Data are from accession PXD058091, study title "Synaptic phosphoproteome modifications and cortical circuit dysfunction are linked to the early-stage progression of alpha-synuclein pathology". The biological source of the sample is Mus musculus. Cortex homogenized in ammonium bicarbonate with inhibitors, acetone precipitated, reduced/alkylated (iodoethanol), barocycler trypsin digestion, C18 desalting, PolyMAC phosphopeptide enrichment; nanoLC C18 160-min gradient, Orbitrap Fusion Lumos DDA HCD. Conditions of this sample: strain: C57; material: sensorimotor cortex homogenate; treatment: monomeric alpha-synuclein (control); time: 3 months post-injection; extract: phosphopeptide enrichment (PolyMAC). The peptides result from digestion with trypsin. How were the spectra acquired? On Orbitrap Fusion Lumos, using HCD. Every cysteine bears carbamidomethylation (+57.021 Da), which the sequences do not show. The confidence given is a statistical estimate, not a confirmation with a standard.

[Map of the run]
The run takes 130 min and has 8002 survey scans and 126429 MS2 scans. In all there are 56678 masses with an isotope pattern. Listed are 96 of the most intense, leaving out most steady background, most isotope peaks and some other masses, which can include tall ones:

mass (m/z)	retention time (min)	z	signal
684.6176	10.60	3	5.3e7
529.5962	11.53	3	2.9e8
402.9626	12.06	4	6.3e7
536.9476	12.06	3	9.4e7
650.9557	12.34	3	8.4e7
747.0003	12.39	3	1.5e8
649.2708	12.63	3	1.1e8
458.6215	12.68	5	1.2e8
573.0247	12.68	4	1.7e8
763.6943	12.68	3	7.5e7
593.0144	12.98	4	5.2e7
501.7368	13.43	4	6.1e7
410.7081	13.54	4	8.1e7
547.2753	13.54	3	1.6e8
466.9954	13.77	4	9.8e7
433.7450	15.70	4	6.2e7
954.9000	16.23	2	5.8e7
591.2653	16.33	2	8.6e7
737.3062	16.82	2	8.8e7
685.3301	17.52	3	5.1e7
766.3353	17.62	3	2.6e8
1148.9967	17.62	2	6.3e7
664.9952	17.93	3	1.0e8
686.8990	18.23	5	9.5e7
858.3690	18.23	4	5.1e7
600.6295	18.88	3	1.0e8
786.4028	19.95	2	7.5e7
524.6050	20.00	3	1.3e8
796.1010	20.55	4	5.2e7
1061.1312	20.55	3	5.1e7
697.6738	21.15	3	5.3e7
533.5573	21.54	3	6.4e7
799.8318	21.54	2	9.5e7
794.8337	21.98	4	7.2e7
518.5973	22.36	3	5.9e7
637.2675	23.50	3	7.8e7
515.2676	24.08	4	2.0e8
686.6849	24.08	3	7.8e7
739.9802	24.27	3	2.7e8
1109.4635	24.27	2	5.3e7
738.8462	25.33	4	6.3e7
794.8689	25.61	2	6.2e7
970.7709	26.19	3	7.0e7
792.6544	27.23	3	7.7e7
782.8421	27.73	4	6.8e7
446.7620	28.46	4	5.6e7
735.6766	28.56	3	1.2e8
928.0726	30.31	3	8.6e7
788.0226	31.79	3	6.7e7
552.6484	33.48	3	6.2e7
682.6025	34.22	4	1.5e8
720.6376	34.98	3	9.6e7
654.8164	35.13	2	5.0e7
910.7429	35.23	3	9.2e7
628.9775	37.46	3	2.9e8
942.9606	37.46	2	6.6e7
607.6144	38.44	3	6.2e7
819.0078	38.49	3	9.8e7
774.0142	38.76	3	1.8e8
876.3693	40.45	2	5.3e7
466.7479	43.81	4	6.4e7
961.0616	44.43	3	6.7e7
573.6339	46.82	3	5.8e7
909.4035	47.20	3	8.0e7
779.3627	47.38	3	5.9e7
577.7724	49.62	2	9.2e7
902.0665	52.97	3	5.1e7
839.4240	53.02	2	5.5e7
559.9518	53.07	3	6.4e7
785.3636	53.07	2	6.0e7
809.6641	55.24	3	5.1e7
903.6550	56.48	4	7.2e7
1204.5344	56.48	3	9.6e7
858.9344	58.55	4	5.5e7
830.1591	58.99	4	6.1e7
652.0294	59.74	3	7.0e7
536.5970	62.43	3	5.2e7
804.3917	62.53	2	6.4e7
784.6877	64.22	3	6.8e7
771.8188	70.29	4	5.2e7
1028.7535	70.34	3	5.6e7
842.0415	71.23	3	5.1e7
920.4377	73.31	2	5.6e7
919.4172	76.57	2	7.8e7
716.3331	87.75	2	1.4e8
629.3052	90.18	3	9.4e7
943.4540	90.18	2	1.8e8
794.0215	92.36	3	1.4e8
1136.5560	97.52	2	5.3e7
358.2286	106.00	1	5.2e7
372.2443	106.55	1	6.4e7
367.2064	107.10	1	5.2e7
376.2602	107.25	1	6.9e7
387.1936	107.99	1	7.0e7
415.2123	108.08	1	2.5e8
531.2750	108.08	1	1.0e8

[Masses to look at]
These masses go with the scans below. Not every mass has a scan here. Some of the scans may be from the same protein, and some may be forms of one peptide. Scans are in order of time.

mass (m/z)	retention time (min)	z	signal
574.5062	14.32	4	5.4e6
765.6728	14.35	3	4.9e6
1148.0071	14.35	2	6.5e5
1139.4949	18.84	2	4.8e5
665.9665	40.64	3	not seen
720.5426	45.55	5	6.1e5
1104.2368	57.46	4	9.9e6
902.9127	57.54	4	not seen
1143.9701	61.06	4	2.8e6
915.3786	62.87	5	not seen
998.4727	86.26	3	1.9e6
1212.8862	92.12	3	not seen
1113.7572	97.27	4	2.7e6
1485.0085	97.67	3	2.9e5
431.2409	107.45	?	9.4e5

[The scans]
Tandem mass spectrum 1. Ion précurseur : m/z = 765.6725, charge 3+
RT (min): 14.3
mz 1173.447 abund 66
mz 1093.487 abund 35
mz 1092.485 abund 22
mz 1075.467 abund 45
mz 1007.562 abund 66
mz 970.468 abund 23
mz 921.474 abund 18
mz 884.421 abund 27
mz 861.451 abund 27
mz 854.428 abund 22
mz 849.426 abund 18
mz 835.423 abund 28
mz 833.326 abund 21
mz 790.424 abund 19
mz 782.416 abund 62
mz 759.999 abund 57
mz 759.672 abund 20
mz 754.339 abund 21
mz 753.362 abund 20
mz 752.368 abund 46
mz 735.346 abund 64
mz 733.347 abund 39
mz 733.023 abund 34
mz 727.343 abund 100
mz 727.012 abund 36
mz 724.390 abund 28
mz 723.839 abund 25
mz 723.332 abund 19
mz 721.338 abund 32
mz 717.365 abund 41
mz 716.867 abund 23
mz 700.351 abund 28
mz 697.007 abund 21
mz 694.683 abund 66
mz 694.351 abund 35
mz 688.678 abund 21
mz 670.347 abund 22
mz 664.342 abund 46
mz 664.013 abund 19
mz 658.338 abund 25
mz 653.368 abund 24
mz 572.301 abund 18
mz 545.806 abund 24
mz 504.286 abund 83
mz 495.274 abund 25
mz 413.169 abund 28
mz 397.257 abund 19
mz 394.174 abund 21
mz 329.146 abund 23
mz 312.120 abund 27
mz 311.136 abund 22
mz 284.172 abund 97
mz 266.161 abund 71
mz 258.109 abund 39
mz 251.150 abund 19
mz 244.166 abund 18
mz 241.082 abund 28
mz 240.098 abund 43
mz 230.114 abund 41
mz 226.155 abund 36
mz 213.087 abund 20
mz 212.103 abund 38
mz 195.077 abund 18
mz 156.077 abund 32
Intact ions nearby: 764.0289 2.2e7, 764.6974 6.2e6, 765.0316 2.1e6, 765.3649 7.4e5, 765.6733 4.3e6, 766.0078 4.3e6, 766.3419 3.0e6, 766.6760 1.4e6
Matches:
1. QEATPRS[Phospho]PCT[Phospho]PKEQQLHK	very strong, 98%
From: Microtubule-associated protein 1A (Map1a, Q9QYR6)
Assigned peaks: 226.155: int PK, 230.114: a2, 240.098: b2-H2O, 241.082: b2-NH3, 251.150: int LH, 258.109: b2, 266.161: y2-H2O, 284.172: y2, 311.136: b3-H2O, 312.120: b3-NH3, 329.146: b3, 397.257: y3, 413.169: b4-NH3, 504.286: y8 2+, 545.806: y9-H3PO4 2+, 653.368: y5, 723.332: y11 2+, 723.839: y11 2+ M+1, 752.368: b7-H3PO4, 759.672: precursor-H2O 3+, 759.999: precursor-NH3 3+, 782.416: y6, 833.326: b7-NH3, 849.426: b8-H3PO4, 884.421: y14-H3PO4 2+, 970.468: y16-H3PO4 2+, 1007.562: y8, 1075.467: y17-NH3 2+

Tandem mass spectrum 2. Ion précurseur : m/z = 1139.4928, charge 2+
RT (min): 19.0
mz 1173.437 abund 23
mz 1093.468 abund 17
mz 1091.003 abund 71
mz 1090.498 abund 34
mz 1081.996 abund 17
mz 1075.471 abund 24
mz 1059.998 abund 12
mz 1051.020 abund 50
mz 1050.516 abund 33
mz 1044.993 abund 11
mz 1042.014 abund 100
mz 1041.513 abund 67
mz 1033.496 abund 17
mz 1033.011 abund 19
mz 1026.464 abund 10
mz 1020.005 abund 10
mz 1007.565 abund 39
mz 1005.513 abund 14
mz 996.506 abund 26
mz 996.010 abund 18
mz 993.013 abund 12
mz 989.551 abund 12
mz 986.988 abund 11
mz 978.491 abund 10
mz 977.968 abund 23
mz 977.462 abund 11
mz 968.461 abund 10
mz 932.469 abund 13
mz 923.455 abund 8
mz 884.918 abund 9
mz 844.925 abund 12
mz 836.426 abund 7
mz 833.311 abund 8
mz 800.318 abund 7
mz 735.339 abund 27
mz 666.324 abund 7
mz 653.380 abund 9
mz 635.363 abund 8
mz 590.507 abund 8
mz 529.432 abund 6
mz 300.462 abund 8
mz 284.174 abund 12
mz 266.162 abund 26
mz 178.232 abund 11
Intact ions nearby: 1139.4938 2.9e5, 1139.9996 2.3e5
Compared with scan 1, this peptide measures about 17.02 Da lighter. The peaks in common include that scan's y2, y5 and y8.
Matches:
1. [Gln->pyro-Glu]-QEATPRS[Phospho]PCT[Phospho]PKEQQLHK	strong, 85%
2. none of these	very weak, 15%
From: Microtubule-associated protein 1A (Map1a, Q9QYR6)
Assigned peaks: 266.162: y2-H2O, 284.174: y2, 653.380: y5, 666.324: b6, 735.339: b7-H3PO4, 833.311: b7, 989.551: y8-H2O, 1007.565: y8, 1075.471: y17-NH3 2+, 1090.498: precursor-H3PO4 2+, 1091.003: precursor-H3PO4 2+ M+1, 1173.437: b10-H3PO4

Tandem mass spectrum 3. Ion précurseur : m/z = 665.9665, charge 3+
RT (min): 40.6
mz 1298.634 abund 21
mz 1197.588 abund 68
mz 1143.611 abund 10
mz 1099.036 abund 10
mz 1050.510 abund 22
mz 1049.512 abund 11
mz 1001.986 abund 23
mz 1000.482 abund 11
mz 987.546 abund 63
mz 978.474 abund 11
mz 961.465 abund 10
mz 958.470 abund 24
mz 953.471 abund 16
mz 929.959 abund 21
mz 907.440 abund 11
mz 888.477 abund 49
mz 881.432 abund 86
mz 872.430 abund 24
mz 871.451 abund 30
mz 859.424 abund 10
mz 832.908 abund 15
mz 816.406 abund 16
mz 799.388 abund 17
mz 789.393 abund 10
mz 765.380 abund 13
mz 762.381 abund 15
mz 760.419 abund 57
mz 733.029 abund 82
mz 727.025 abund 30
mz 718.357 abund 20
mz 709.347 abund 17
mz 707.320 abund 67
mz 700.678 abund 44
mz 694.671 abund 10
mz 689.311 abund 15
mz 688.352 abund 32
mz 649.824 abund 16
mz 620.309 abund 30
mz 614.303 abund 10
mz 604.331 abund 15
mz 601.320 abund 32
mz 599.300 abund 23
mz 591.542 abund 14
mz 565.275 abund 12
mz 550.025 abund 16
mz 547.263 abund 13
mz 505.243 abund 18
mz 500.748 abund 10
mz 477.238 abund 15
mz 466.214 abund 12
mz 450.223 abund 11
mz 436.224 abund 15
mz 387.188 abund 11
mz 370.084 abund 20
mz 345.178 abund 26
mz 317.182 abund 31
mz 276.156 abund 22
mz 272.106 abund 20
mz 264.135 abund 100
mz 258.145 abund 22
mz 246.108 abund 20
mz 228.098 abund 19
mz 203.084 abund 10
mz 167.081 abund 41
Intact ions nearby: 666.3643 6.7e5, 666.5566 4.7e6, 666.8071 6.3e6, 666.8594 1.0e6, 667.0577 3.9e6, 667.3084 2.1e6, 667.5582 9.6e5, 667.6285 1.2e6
Matches:
1. GPPS[Phospho]AAHTPFHQSPVEEK	very strong, 99%
From: Microtubule-associated protein 1A (Map1a, Q9QYR6)
Assigned peaks: 258.145: y2-H2O, 276.156: y2, 387.188: y3-H2O, 477.238: y8 2+, 599.300: y10 2+, 601.320: y5, 649.824: y11 2+, 688.352: y6, 709.347: y12-H2O 2+, 718.357: y12 2+, 789.393: y14 2+, 799.388: y7-NH3, 816.406: y7, 872.430: y16-H3PO4 2+, 953.471: y8, 1197.588: y10, 1298.634: y11

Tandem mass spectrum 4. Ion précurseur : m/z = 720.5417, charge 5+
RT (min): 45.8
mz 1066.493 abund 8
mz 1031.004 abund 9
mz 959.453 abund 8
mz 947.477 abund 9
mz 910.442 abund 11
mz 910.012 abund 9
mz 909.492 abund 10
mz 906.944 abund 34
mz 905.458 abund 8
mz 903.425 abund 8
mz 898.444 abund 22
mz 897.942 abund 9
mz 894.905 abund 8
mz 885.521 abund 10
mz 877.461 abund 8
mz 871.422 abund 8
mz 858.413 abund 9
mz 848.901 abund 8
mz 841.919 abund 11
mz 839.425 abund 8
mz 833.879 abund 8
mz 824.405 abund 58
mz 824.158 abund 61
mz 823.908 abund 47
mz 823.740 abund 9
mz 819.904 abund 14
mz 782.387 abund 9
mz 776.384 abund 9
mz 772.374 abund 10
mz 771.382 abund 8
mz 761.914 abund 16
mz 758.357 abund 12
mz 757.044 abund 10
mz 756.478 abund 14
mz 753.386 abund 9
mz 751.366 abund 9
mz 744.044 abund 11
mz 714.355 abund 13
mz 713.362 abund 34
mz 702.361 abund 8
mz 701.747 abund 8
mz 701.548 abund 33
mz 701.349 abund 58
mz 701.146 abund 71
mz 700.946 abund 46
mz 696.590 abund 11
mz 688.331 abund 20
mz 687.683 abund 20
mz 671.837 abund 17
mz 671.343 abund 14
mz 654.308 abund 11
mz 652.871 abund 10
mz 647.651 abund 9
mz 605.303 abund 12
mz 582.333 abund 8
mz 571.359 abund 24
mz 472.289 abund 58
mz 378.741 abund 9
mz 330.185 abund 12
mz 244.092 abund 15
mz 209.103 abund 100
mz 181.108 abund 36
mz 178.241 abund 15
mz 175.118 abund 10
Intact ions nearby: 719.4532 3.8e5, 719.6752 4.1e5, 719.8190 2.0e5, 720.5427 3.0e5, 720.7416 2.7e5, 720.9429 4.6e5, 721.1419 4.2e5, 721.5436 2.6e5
Matches:
1. HAPGVS[Phospho]KEDAEEQTVKPGPEEAMSEEGKVPLSR	strong, 85%
2. none of these	very weak, 15%
From: Microtubule-associated protein 1A (Map1a, Q9QYR6)
Assigned peaks: 175.118: y1, 181.108: a2, 209.103: b2, 330.185: b7-H3PO4 2+, 378.741: y7 2+, 472.289: y4, 571.359: y5, 647.651: y18 3+, 700.946: precursor-H3PO4 5+, 701.146: precursor-H3PO4 5+ M+1, 701.349: precursor-H3PO4 5+ M+2, 701.548: precursor-H3PO4 5+ M+3, 714.355: y20 3+, 756.478: y7, 757.044: y21 3+, 772.374: y14-H2O 2+, 858.413: y16 2+, 885.521: y8, 897.942: y17-H2O 2+, 898.444: y17-NH3 2+, 903.425: b9-H3PO4, 906.944: y17 2+

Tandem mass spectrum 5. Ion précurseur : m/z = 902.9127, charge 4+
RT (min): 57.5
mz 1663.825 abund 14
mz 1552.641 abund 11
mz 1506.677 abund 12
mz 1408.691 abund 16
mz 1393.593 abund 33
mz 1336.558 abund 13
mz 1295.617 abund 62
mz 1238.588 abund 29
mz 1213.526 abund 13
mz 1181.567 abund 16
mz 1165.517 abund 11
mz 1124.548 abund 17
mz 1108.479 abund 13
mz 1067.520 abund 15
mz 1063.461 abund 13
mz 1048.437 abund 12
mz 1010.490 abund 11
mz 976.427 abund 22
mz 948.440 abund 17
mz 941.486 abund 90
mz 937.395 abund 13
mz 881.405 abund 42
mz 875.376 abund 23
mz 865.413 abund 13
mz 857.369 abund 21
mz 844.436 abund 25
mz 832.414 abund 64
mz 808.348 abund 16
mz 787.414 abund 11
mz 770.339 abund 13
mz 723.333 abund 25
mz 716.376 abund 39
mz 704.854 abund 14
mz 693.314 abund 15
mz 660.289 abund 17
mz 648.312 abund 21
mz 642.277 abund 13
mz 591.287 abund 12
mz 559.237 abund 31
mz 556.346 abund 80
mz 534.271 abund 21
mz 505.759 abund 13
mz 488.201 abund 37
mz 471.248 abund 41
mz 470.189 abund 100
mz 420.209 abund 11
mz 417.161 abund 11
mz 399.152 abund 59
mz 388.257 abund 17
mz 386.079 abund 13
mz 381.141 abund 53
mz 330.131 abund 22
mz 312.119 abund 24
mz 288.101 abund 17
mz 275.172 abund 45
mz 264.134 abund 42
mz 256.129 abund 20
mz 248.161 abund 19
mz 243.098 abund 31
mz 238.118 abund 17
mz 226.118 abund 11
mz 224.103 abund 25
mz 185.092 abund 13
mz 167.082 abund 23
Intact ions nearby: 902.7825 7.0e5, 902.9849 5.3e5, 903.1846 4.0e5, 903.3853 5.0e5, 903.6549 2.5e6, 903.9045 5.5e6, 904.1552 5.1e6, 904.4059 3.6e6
Matches:
1. PPSAAHTPFHQSPVEEKSEPQDFQEDSWGDTK	weak, 60%
2. none of these	weak, 40%
From: Microtubule-associated protein 1A (Map1a, Q9QYR6), if the peptide is right
Assigned peaks: 248.161: y2, 264.134: b3-H2O, 420.209: y4, 693.314: y6, 808.348: y7, 937.395: y8, 1048.437: y9-NH3, 1552.641: y13

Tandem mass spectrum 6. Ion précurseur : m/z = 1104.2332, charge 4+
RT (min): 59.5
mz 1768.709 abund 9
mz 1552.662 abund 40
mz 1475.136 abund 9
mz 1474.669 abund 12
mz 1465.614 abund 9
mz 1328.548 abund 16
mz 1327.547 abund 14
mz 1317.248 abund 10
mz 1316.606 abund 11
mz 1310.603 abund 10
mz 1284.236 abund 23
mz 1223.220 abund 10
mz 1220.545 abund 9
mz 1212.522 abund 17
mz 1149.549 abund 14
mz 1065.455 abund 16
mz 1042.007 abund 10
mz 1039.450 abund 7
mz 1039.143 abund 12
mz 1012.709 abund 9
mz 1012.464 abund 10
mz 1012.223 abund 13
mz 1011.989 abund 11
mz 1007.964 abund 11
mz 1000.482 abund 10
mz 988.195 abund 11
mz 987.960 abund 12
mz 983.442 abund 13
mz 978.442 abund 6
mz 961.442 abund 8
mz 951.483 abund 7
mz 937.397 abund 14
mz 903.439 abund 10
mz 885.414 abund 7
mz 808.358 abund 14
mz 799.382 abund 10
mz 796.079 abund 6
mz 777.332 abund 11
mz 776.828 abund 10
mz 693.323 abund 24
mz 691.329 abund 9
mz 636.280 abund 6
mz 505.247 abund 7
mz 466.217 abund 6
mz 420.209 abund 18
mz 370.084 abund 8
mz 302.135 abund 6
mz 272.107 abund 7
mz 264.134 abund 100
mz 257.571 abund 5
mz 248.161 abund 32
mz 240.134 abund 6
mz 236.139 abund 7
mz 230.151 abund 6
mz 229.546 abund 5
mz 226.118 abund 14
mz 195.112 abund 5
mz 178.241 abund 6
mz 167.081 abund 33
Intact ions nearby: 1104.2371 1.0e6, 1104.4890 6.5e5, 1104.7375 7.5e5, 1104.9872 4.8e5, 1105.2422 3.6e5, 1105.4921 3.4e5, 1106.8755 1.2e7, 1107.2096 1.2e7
Matches:
1. MAS[Phospho]PPPSGPPSAAHTPFHQSPVEEKSEPQDFQEDSWGDTK with an M+1 precursor	moderate, 75%
2. MASPPPSGPPSAAHTPFHQS[Phospho]PVEEKSEPQDFQEDSWGDTK with an M+1 precursor	very weak, 10%
3. none of these	very weak, 15%
The doubt is over which residue is modified.
From: Microtubule-associated protein 1A (Map1a, Q9QYR6)
Assigned peaks, taking the likeliest candidate: 230.151: y2-H2O, 248.161: y2, 272.107: b3-H3PO4, 370.084: b3, 420.209: y4, 466.217: b5-H3PO4, 693.323: y6, 776.828: y13 2+, 777.332: y13 2+ M+1, 808.358: y7, 937.397: y8, 1065.455: y9, 1212.522: y10, 1327.547: y11, 1328.548: y11 M+1, 1552.662: y13

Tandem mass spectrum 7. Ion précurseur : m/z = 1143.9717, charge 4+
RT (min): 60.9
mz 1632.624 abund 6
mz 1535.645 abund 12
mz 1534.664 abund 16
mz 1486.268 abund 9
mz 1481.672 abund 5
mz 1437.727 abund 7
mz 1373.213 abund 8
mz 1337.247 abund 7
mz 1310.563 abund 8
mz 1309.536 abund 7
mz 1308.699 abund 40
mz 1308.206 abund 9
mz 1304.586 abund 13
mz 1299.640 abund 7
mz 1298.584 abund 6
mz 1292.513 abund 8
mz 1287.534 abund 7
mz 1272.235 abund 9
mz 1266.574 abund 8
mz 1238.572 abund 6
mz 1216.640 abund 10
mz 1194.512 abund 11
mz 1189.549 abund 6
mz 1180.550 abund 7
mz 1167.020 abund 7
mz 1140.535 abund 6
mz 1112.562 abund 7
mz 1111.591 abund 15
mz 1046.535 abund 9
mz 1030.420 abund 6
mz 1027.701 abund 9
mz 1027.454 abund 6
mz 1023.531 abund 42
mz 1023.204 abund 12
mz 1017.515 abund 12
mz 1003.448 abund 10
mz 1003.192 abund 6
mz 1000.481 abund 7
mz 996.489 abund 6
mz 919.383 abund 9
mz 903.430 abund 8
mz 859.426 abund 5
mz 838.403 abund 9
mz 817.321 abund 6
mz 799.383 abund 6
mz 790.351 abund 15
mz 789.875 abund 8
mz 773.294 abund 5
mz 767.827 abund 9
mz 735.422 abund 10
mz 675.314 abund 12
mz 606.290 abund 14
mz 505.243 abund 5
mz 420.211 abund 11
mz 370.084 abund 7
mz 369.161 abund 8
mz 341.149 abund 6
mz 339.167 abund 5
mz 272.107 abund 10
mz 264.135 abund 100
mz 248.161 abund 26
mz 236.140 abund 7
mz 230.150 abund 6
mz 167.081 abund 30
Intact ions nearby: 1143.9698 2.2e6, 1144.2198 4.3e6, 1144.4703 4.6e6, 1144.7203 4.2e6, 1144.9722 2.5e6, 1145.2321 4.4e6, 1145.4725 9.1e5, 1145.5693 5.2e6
Matches:
1. MAS[Phospho]PPPSGPPSAAHTPFHQS[Phospho]PVEEKSEPQDFQEDS[Phospho]WGDTK	weak, 45%
2. MAS[Phospho]PPPSGPPSAAHT[Phospho]PFHQSPVEEKSEPQDFQEDS[Phospho]WGDTK	very weak, 20%
3. MAS[Phospho]PPPS[Phospho]GPPSAAHTPFHQSPVEEKSEPQDFQEDS[Phospho]WGDTK	very weak, 10%
4. MAS[Phospho]PPPSGPPS[Phospho]AAHTPFHQSPVEEKSEPQDFQEDS[Phospho]WGDTK	very weak, 10%
5. none of these	very weak, 15%
The doubt is over which residue is modified.
From: Microtubule-associated protein 1A (Map1a, Q9QYR6)
Assigned peaks, taking the likeliest candidate: 230.150: y2-H2O, 248.161: y2, 272.107: b3-H3PO4, 339.167: int PPSG, 341.149: int PQD, 369.161: b4-H3PO4, 370.084: b3, 420.211: y4, 606.290: y5, 675.314: y6-H3PO4, 767.827: y13-H3PO4 2+, 773.294: y6, 919.383: y8-H3PO4, 1167.020: y20-H3PO4 2+, 1194.512: y10-H3PO4, 1309.536: y11-H3PO4, 1534.664: y13-H3PO4, 1632.624: y13

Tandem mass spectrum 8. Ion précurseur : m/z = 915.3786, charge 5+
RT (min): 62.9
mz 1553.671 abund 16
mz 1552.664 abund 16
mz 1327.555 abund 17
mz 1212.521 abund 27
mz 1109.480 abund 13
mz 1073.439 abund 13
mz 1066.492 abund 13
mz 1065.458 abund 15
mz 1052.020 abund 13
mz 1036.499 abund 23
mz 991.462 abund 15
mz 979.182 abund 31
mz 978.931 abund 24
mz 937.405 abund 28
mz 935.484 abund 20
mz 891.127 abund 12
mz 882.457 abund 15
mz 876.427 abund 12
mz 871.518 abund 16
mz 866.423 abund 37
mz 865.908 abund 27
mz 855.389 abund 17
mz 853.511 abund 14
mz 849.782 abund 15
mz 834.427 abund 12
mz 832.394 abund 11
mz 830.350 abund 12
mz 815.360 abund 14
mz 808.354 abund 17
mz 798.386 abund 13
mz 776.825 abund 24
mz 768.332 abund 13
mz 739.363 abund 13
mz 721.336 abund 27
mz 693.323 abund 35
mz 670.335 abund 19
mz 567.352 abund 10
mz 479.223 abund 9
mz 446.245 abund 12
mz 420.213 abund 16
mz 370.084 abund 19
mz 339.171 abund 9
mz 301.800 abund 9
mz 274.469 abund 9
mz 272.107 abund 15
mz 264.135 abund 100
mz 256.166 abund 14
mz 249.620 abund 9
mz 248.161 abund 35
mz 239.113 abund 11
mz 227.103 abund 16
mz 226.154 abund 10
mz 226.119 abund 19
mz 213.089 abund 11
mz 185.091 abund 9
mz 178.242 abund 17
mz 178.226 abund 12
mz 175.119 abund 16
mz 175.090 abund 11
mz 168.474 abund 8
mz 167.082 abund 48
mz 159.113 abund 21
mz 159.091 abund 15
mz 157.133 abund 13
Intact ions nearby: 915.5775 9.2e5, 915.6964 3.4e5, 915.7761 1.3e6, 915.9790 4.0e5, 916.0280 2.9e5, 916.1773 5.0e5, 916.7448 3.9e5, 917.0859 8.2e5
Matches:
1. MAS[Phospho]PPPSGPPSAAHT[Phospho]PFHQS[Phospho]PVEEKSEPQDFQEDSWGDTK	very weak, 25%
2. MAS[Phospho]PPPSGPPSAAHTPFHQS[Phospho]PVEEKS[Phospho]EPQDFQEDSWGDTK	very weak, 15%
3. MAS[Phospho]PPPS[Phospho]GPPSAAHTPFHQS[Phospho]PVEEKSEPQDFQEDSWGDTK	very weak, 10%
4. MAS[Phospho]PPPSGPPS[Phospho]AAHTPFHQS[Phospho]PVEEKSEPQDFQEDSWGDTK	very weak, 10%
5. none of these	weak, 40%
The doubt is over which residue is modified.
From: Microtubule-associated protein 1A (Map1a, Q9QYR6), if the peptide is right
Assigned peaks, taking the likeliest candidate: 159.091: imm(W), 175.090: a2, 248.161: y2, 272.107: b3-H3PO4, 339.171: int PPSG, 370.084: b3, 420.213: y4, 693.323: y6, 768.332: y13-NH3 2+, 776.825: y13 2+, 808.354: y7, 937.405: y8, 1065.458: y9, 1212.521: y10, 1327.555: y11, 1552.664: y13, 1553.671: y13 M+1

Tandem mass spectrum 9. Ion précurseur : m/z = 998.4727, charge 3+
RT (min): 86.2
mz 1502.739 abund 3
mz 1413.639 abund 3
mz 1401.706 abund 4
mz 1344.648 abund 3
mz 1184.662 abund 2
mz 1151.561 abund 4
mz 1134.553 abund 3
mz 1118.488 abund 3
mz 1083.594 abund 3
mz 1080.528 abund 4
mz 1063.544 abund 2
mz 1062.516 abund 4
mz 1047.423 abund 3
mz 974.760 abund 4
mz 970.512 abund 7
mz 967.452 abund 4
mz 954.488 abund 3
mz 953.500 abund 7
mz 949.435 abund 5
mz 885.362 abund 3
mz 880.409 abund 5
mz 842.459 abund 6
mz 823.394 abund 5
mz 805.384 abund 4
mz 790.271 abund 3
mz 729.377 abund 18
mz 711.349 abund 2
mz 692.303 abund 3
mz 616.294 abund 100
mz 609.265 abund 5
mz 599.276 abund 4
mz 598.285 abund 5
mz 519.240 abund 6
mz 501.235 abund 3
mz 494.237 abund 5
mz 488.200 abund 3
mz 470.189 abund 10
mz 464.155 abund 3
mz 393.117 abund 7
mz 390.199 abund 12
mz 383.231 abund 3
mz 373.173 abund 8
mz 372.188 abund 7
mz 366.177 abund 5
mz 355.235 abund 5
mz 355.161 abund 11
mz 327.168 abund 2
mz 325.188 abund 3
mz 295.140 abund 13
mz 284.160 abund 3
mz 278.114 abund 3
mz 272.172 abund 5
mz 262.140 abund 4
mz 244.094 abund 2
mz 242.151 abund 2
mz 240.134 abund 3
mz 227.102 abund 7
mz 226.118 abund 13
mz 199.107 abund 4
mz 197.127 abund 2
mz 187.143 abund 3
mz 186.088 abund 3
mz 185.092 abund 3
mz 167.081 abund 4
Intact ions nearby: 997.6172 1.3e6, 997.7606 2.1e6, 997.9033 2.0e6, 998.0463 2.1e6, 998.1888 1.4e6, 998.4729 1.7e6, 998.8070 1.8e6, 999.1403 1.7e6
Matches:
1. S[Phospho]PQAQDTLGSLAGGQTGCTIQLLPEQDK	very strong, 99%
From: Microtubule-associated protein 1A (Map1a, Q9QYR6)
Assigned peaks: 167.081: b2-H3PO4, 186.088: int GQ, 199.107: int PE-CO, 226.118: int PQ, 227.102: int PE, 242.151: int IQ, 244.094: int QD, 262.140: y2, 295.140: b3-H3PO4, 355.161: int PEQ, 355.235: int IQL, 366.177: b4-H3PO4, 372.188: y3-H2O, 373.173: y3-NH3, 390.199: y3, 393.117: b3, 464.155: b4, 470.189: int PEQD, 494.237: b5-H3PO4, 501.235: y4-H2O, 519.240: y4, 598.285: y5-H2O, 599.276: y5-NH3, 609.265: b6-H3PO4, 616.294: y5, 729.377: y6, 790.271: b7-H2O, 823.394: b8-H3PO4, 842.459: y7, 880.409: b9-H3PO4, 953.500: y8-NH3, 967.452: b10-H3PO4, 970.512: y8, 1047.423: b10-H2O, 1080.528: b11-H3PO4, 1083.594: y9, 1151.561: b12-H3PO4, 1184.662: y10, 1401.706: y12, 1502.739: y13

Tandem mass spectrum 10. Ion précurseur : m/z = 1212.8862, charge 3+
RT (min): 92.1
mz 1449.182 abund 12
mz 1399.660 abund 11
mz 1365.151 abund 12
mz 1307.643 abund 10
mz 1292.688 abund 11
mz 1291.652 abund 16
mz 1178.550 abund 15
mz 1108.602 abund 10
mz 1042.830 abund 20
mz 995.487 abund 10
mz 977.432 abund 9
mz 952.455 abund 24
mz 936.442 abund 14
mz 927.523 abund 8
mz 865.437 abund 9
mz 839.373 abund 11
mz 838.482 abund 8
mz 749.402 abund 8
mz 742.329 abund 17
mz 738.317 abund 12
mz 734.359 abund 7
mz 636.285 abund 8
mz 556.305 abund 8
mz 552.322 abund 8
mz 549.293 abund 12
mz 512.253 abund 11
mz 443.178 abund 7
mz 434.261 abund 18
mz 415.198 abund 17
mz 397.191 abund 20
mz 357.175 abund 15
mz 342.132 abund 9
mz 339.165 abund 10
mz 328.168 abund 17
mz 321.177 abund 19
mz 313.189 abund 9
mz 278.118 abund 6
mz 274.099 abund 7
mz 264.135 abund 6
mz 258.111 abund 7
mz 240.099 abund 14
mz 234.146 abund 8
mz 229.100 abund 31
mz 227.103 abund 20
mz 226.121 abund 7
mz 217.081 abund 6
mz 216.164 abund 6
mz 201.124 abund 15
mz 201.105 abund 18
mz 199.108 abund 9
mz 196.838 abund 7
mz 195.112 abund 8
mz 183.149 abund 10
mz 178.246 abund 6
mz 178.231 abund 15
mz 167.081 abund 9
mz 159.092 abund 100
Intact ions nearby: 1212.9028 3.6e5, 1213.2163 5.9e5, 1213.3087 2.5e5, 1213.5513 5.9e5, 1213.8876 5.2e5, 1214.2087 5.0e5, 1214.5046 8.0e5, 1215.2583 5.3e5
Matches:
1. DLWPMVSPEDTQSLSFSEES[Phospho]PSKETSLDISSK	very weak, 25%
2. DLWPMVS[Phospho]PEDTQSLSFSEESPSKETSLDISSK	very weak, 20%
3. DLWPMVSPEDTQSLSFSEESPS[Phospho]KETSLDISSK	very weak, 15%
4. DLWPMVSPEDTQSLSFS[Phospho]EESPSKETSLDISSK	very weak, 5%
5. none of these	very weak, 35%
The doubt is over which residue is modified.
From: Microtubule-associated protein 1A (Map1a, Q9QYR6), if the peptide is right
Assigned peaks, taking the likeliest candidate: 159.092: imm(W), 201.124: a2, 234.146: y2, 313.189: int PSK, 321.177: y3, 328.168: int PMV, 342.132: int PED, 397.191: b3-H2O, 415.198: b3, 434.261: y4, 443.178: int PEDT, 512.253: b4, 549.293: y5, 749.402: y7, 1291.652: y12

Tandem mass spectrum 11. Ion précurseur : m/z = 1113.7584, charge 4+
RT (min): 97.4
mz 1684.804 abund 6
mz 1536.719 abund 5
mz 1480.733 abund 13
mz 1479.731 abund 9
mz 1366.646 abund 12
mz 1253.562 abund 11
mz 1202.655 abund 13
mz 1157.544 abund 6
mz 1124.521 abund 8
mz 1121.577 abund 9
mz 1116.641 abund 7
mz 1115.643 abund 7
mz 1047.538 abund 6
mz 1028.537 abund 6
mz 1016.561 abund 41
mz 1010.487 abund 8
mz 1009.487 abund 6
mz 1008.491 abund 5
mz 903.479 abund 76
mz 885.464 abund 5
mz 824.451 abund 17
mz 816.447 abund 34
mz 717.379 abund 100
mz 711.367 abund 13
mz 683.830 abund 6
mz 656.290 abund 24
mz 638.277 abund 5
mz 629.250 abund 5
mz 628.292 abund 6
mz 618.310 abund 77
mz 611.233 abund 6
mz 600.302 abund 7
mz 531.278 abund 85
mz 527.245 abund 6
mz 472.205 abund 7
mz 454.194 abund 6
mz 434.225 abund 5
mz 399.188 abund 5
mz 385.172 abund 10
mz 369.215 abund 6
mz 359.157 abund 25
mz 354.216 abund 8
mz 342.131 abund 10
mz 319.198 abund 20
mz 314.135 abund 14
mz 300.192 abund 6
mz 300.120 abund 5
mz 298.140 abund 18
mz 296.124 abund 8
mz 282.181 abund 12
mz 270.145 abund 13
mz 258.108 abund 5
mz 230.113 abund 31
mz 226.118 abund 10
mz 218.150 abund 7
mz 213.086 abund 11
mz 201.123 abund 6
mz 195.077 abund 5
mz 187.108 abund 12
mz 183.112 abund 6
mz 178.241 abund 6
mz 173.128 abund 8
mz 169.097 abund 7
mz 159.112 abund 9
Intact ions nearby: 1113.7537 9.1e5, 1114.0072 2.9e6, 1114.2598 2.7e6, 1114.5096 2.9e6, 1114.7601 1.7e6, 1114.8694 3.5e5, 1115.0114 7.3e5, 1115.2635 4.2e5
Matches:
1. TQEPAEPQKDELLGFTDQS[Phospho]FS[Phospho]PEDAESLSVLSVVSPDTAK	very weak, 30%
2. TQEPAEPQKDELLGFTDQSFS[Phospho]PEDAES[Phospho]LSVLSVVSPDTAK	very weak, 25%
3. TQEPAEPQKDELLGFT[Phospho]DQSFS[Phospho]PEDAESLSVLSVVSPDTAK	very weak, 20%
4. TQEPAEPQKDELLGFTDQS[Phospho]FSPEDAES[Phospho]LSVLSVVSPDTAK	very weak, 5%
5. none of these	very weak, 20%
The doubt is over which residue is modified.
From: Microtubule-associated protein 1A (Map1a, Q9QYR6)
Assigned peaks, taking the likeliest candidate: 159.112: int SV-CO, 169.097: int PA, 187.108: int SV, 201.123: y2-NH3, 213.086: b2-NH3, 218.150: y2, 226.118: int PQ, 230.113: b2, 258.108: int QE, 282.181: int LSV-H2O, 296.124: int PDT-H2O, 298.140: int EPA, 300.120: int SPD, 300.192: int LSV, 314.135: int PDT, 319.198: y3, 342.131: b3-NH3, 354.216: int PQK, 359.157: b3, 385.172: int PDTA, 399.188: int VSPD, 434.225: y4, 527.245: b5, 531.278: y5, 600.302: y6-H2O, 618.310: y6, 628.292: a6, 638.277: b6-H2O, 656.290: b6, 683.830: b12 2+, 711.367: int PQKDEL, 717.379: y7, 816.447: y8, 885.464: y9-H2O, 903.479: y9, 1009.487: b9, 1016.561: y10, 1115.643: y11, 1116.641: y11 M+1, 1124.521: b10, 1202.655: y12, 1253.562: b11, 1366.646: b12, 1479.731: b13, 1480.733: b13 M+1

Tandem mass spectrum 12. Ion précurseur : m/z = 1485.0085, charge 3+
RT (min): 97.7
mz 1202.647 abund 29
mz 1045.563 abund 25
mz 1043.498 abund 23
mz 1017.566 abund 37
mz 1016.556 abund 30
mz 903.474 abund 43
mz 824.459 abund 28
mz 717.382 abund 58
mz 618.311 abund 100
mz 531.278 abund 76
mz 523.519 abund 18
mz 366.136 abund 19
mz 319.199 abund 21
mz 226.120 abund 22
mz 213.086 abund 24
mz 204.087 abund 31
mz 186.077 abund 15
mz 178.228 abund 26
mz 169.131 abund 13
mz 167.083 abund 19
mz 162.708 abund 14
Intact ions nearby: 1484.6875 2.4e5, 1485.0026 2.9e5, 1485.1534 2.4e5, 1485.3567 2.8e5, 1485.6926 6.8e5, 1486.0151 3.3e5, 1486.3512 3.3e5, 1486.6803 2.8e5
Matches:
1. TQEPAEPQKDELLGFTDQSFS[Phospho]PEDAES[Phospho]LSVLSVVSPDTAK with an M+1 precursor	very weak, 15%
2. TQEPAEPQKDELLGFTDQS[Phospho]FS[Phospho]PEDAESLSVLSVVSPDTAK with an M+1 precursor	very weak, 15%
3. TQEPAEPQKDELLGFT[Phospho]DQSFS[Phospho]PEDAESLSVLSVVSPDTAK with an M+1 precursor	very weak, 10%
4. T[Phospho]QEPAEPQKDELLGFTDQSFS[Phospho]PEDAESLSVLSVVSPDTAK with an M+1 precursor	very weak, 5%
5. none of these	weak, 55%
The doubt is over which residue is modified.
From: Microtubule-associated protein 1A (Map1a, Q9QYR6), if the peptide is right
Assigned peaks, taking the likeliest candidate: 213.086: b2-NH3, 226.120: int PQ, 319.199: y3, 531.278: y5, 618.311: y6, 717.382: y7, 903.474: y9, 1016.556: y10, 1017.566: y10 M+1, 1202.647: y12

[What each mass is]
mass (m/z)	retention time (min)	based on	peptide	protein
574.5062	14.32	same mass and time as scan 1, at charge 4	QEATPRS[Phospho]PCT[Phospho]PKEQQLHK	Map1a
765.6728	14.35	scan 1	QEATPRS[Phospho]PCT[Phospho]PKEQQLHK	Map1a
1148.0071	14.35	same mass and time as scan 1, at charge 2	QEATPRS[Phospho]PCT[Phospho]PKEQQLHK	Map1a
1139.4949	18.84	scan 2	[Gln->pyro-Glu]-QEATPRS[Phospho]PCT[Phospho]PKEQQLHK	Map1a
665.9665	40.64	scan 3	GPPS[Phospho]AAHTPFHQSPVEEK	Map1a
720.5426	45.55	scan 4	HAPGVS[Phospho]KEDAEEQTVKPGPEEAMSEEGKVPLSR	Map1a
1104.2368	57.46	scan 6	MAS[Phospho]PPPSGPPSAAHTPFHQSPVEEKSEPQDFQEDSWGDTK with an M+1 precursor (site uncertain)	Map1a
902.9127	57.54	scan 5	PPSAAHTPFHQSPVEEKSEPQDFQEDSWGDTK (uncertain)	Map1a, if the peptide is right
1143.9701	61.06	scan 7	MAS[Phospho]PPPSGPPSAAHTPFHQS[Phospho]PVEEKSEPQDFQEDS[Phospho]WGDTK (site uncertain)	Map1a
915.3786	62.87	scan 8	MAS[Phospho]PPPSGPPSAAHT[Phospho]PFHQS[Phospho]PVEEKSEPQDFQEDSWGDTK (only a guess)	Map1a, if the peptide is right
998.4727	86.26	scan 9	S[Phospho]PQAQDTLGSLAGGQTGCTIQLLPEQDK	Map1a
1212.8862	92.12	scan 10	DLWPMVSPEDTQSLSFSEES[Phospho]PSKETSLDISSK (only a guess)	Map1a, if the peptide is right
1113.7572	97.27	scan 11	TQEPAEPQKDELLGFTDQS[Phospho]FS[Phospho]PEDAESLSVLSVVSPDTAK (site uncertain)	Map1a
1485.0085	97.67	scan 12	TQEPAEPQKDELLGFTDQSFS[Phospho]PEDAES[Phospho]LSVLSVVSPDTAK with an M+1 precursor (only a guess)	Map1a, if the peptide is right
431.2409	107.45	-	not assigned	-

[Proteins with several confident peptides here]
- Scans 1, 2, 3, 4, 6, 7, 9 and 11: 6 peptides of Microtubule-associated protein 1A (Map1a, Q9QYR6). These scans cover residues 989-1089 and 1113-1170 of its 2776 residues. Scans 5, 8, 10 and 12 may belong here too.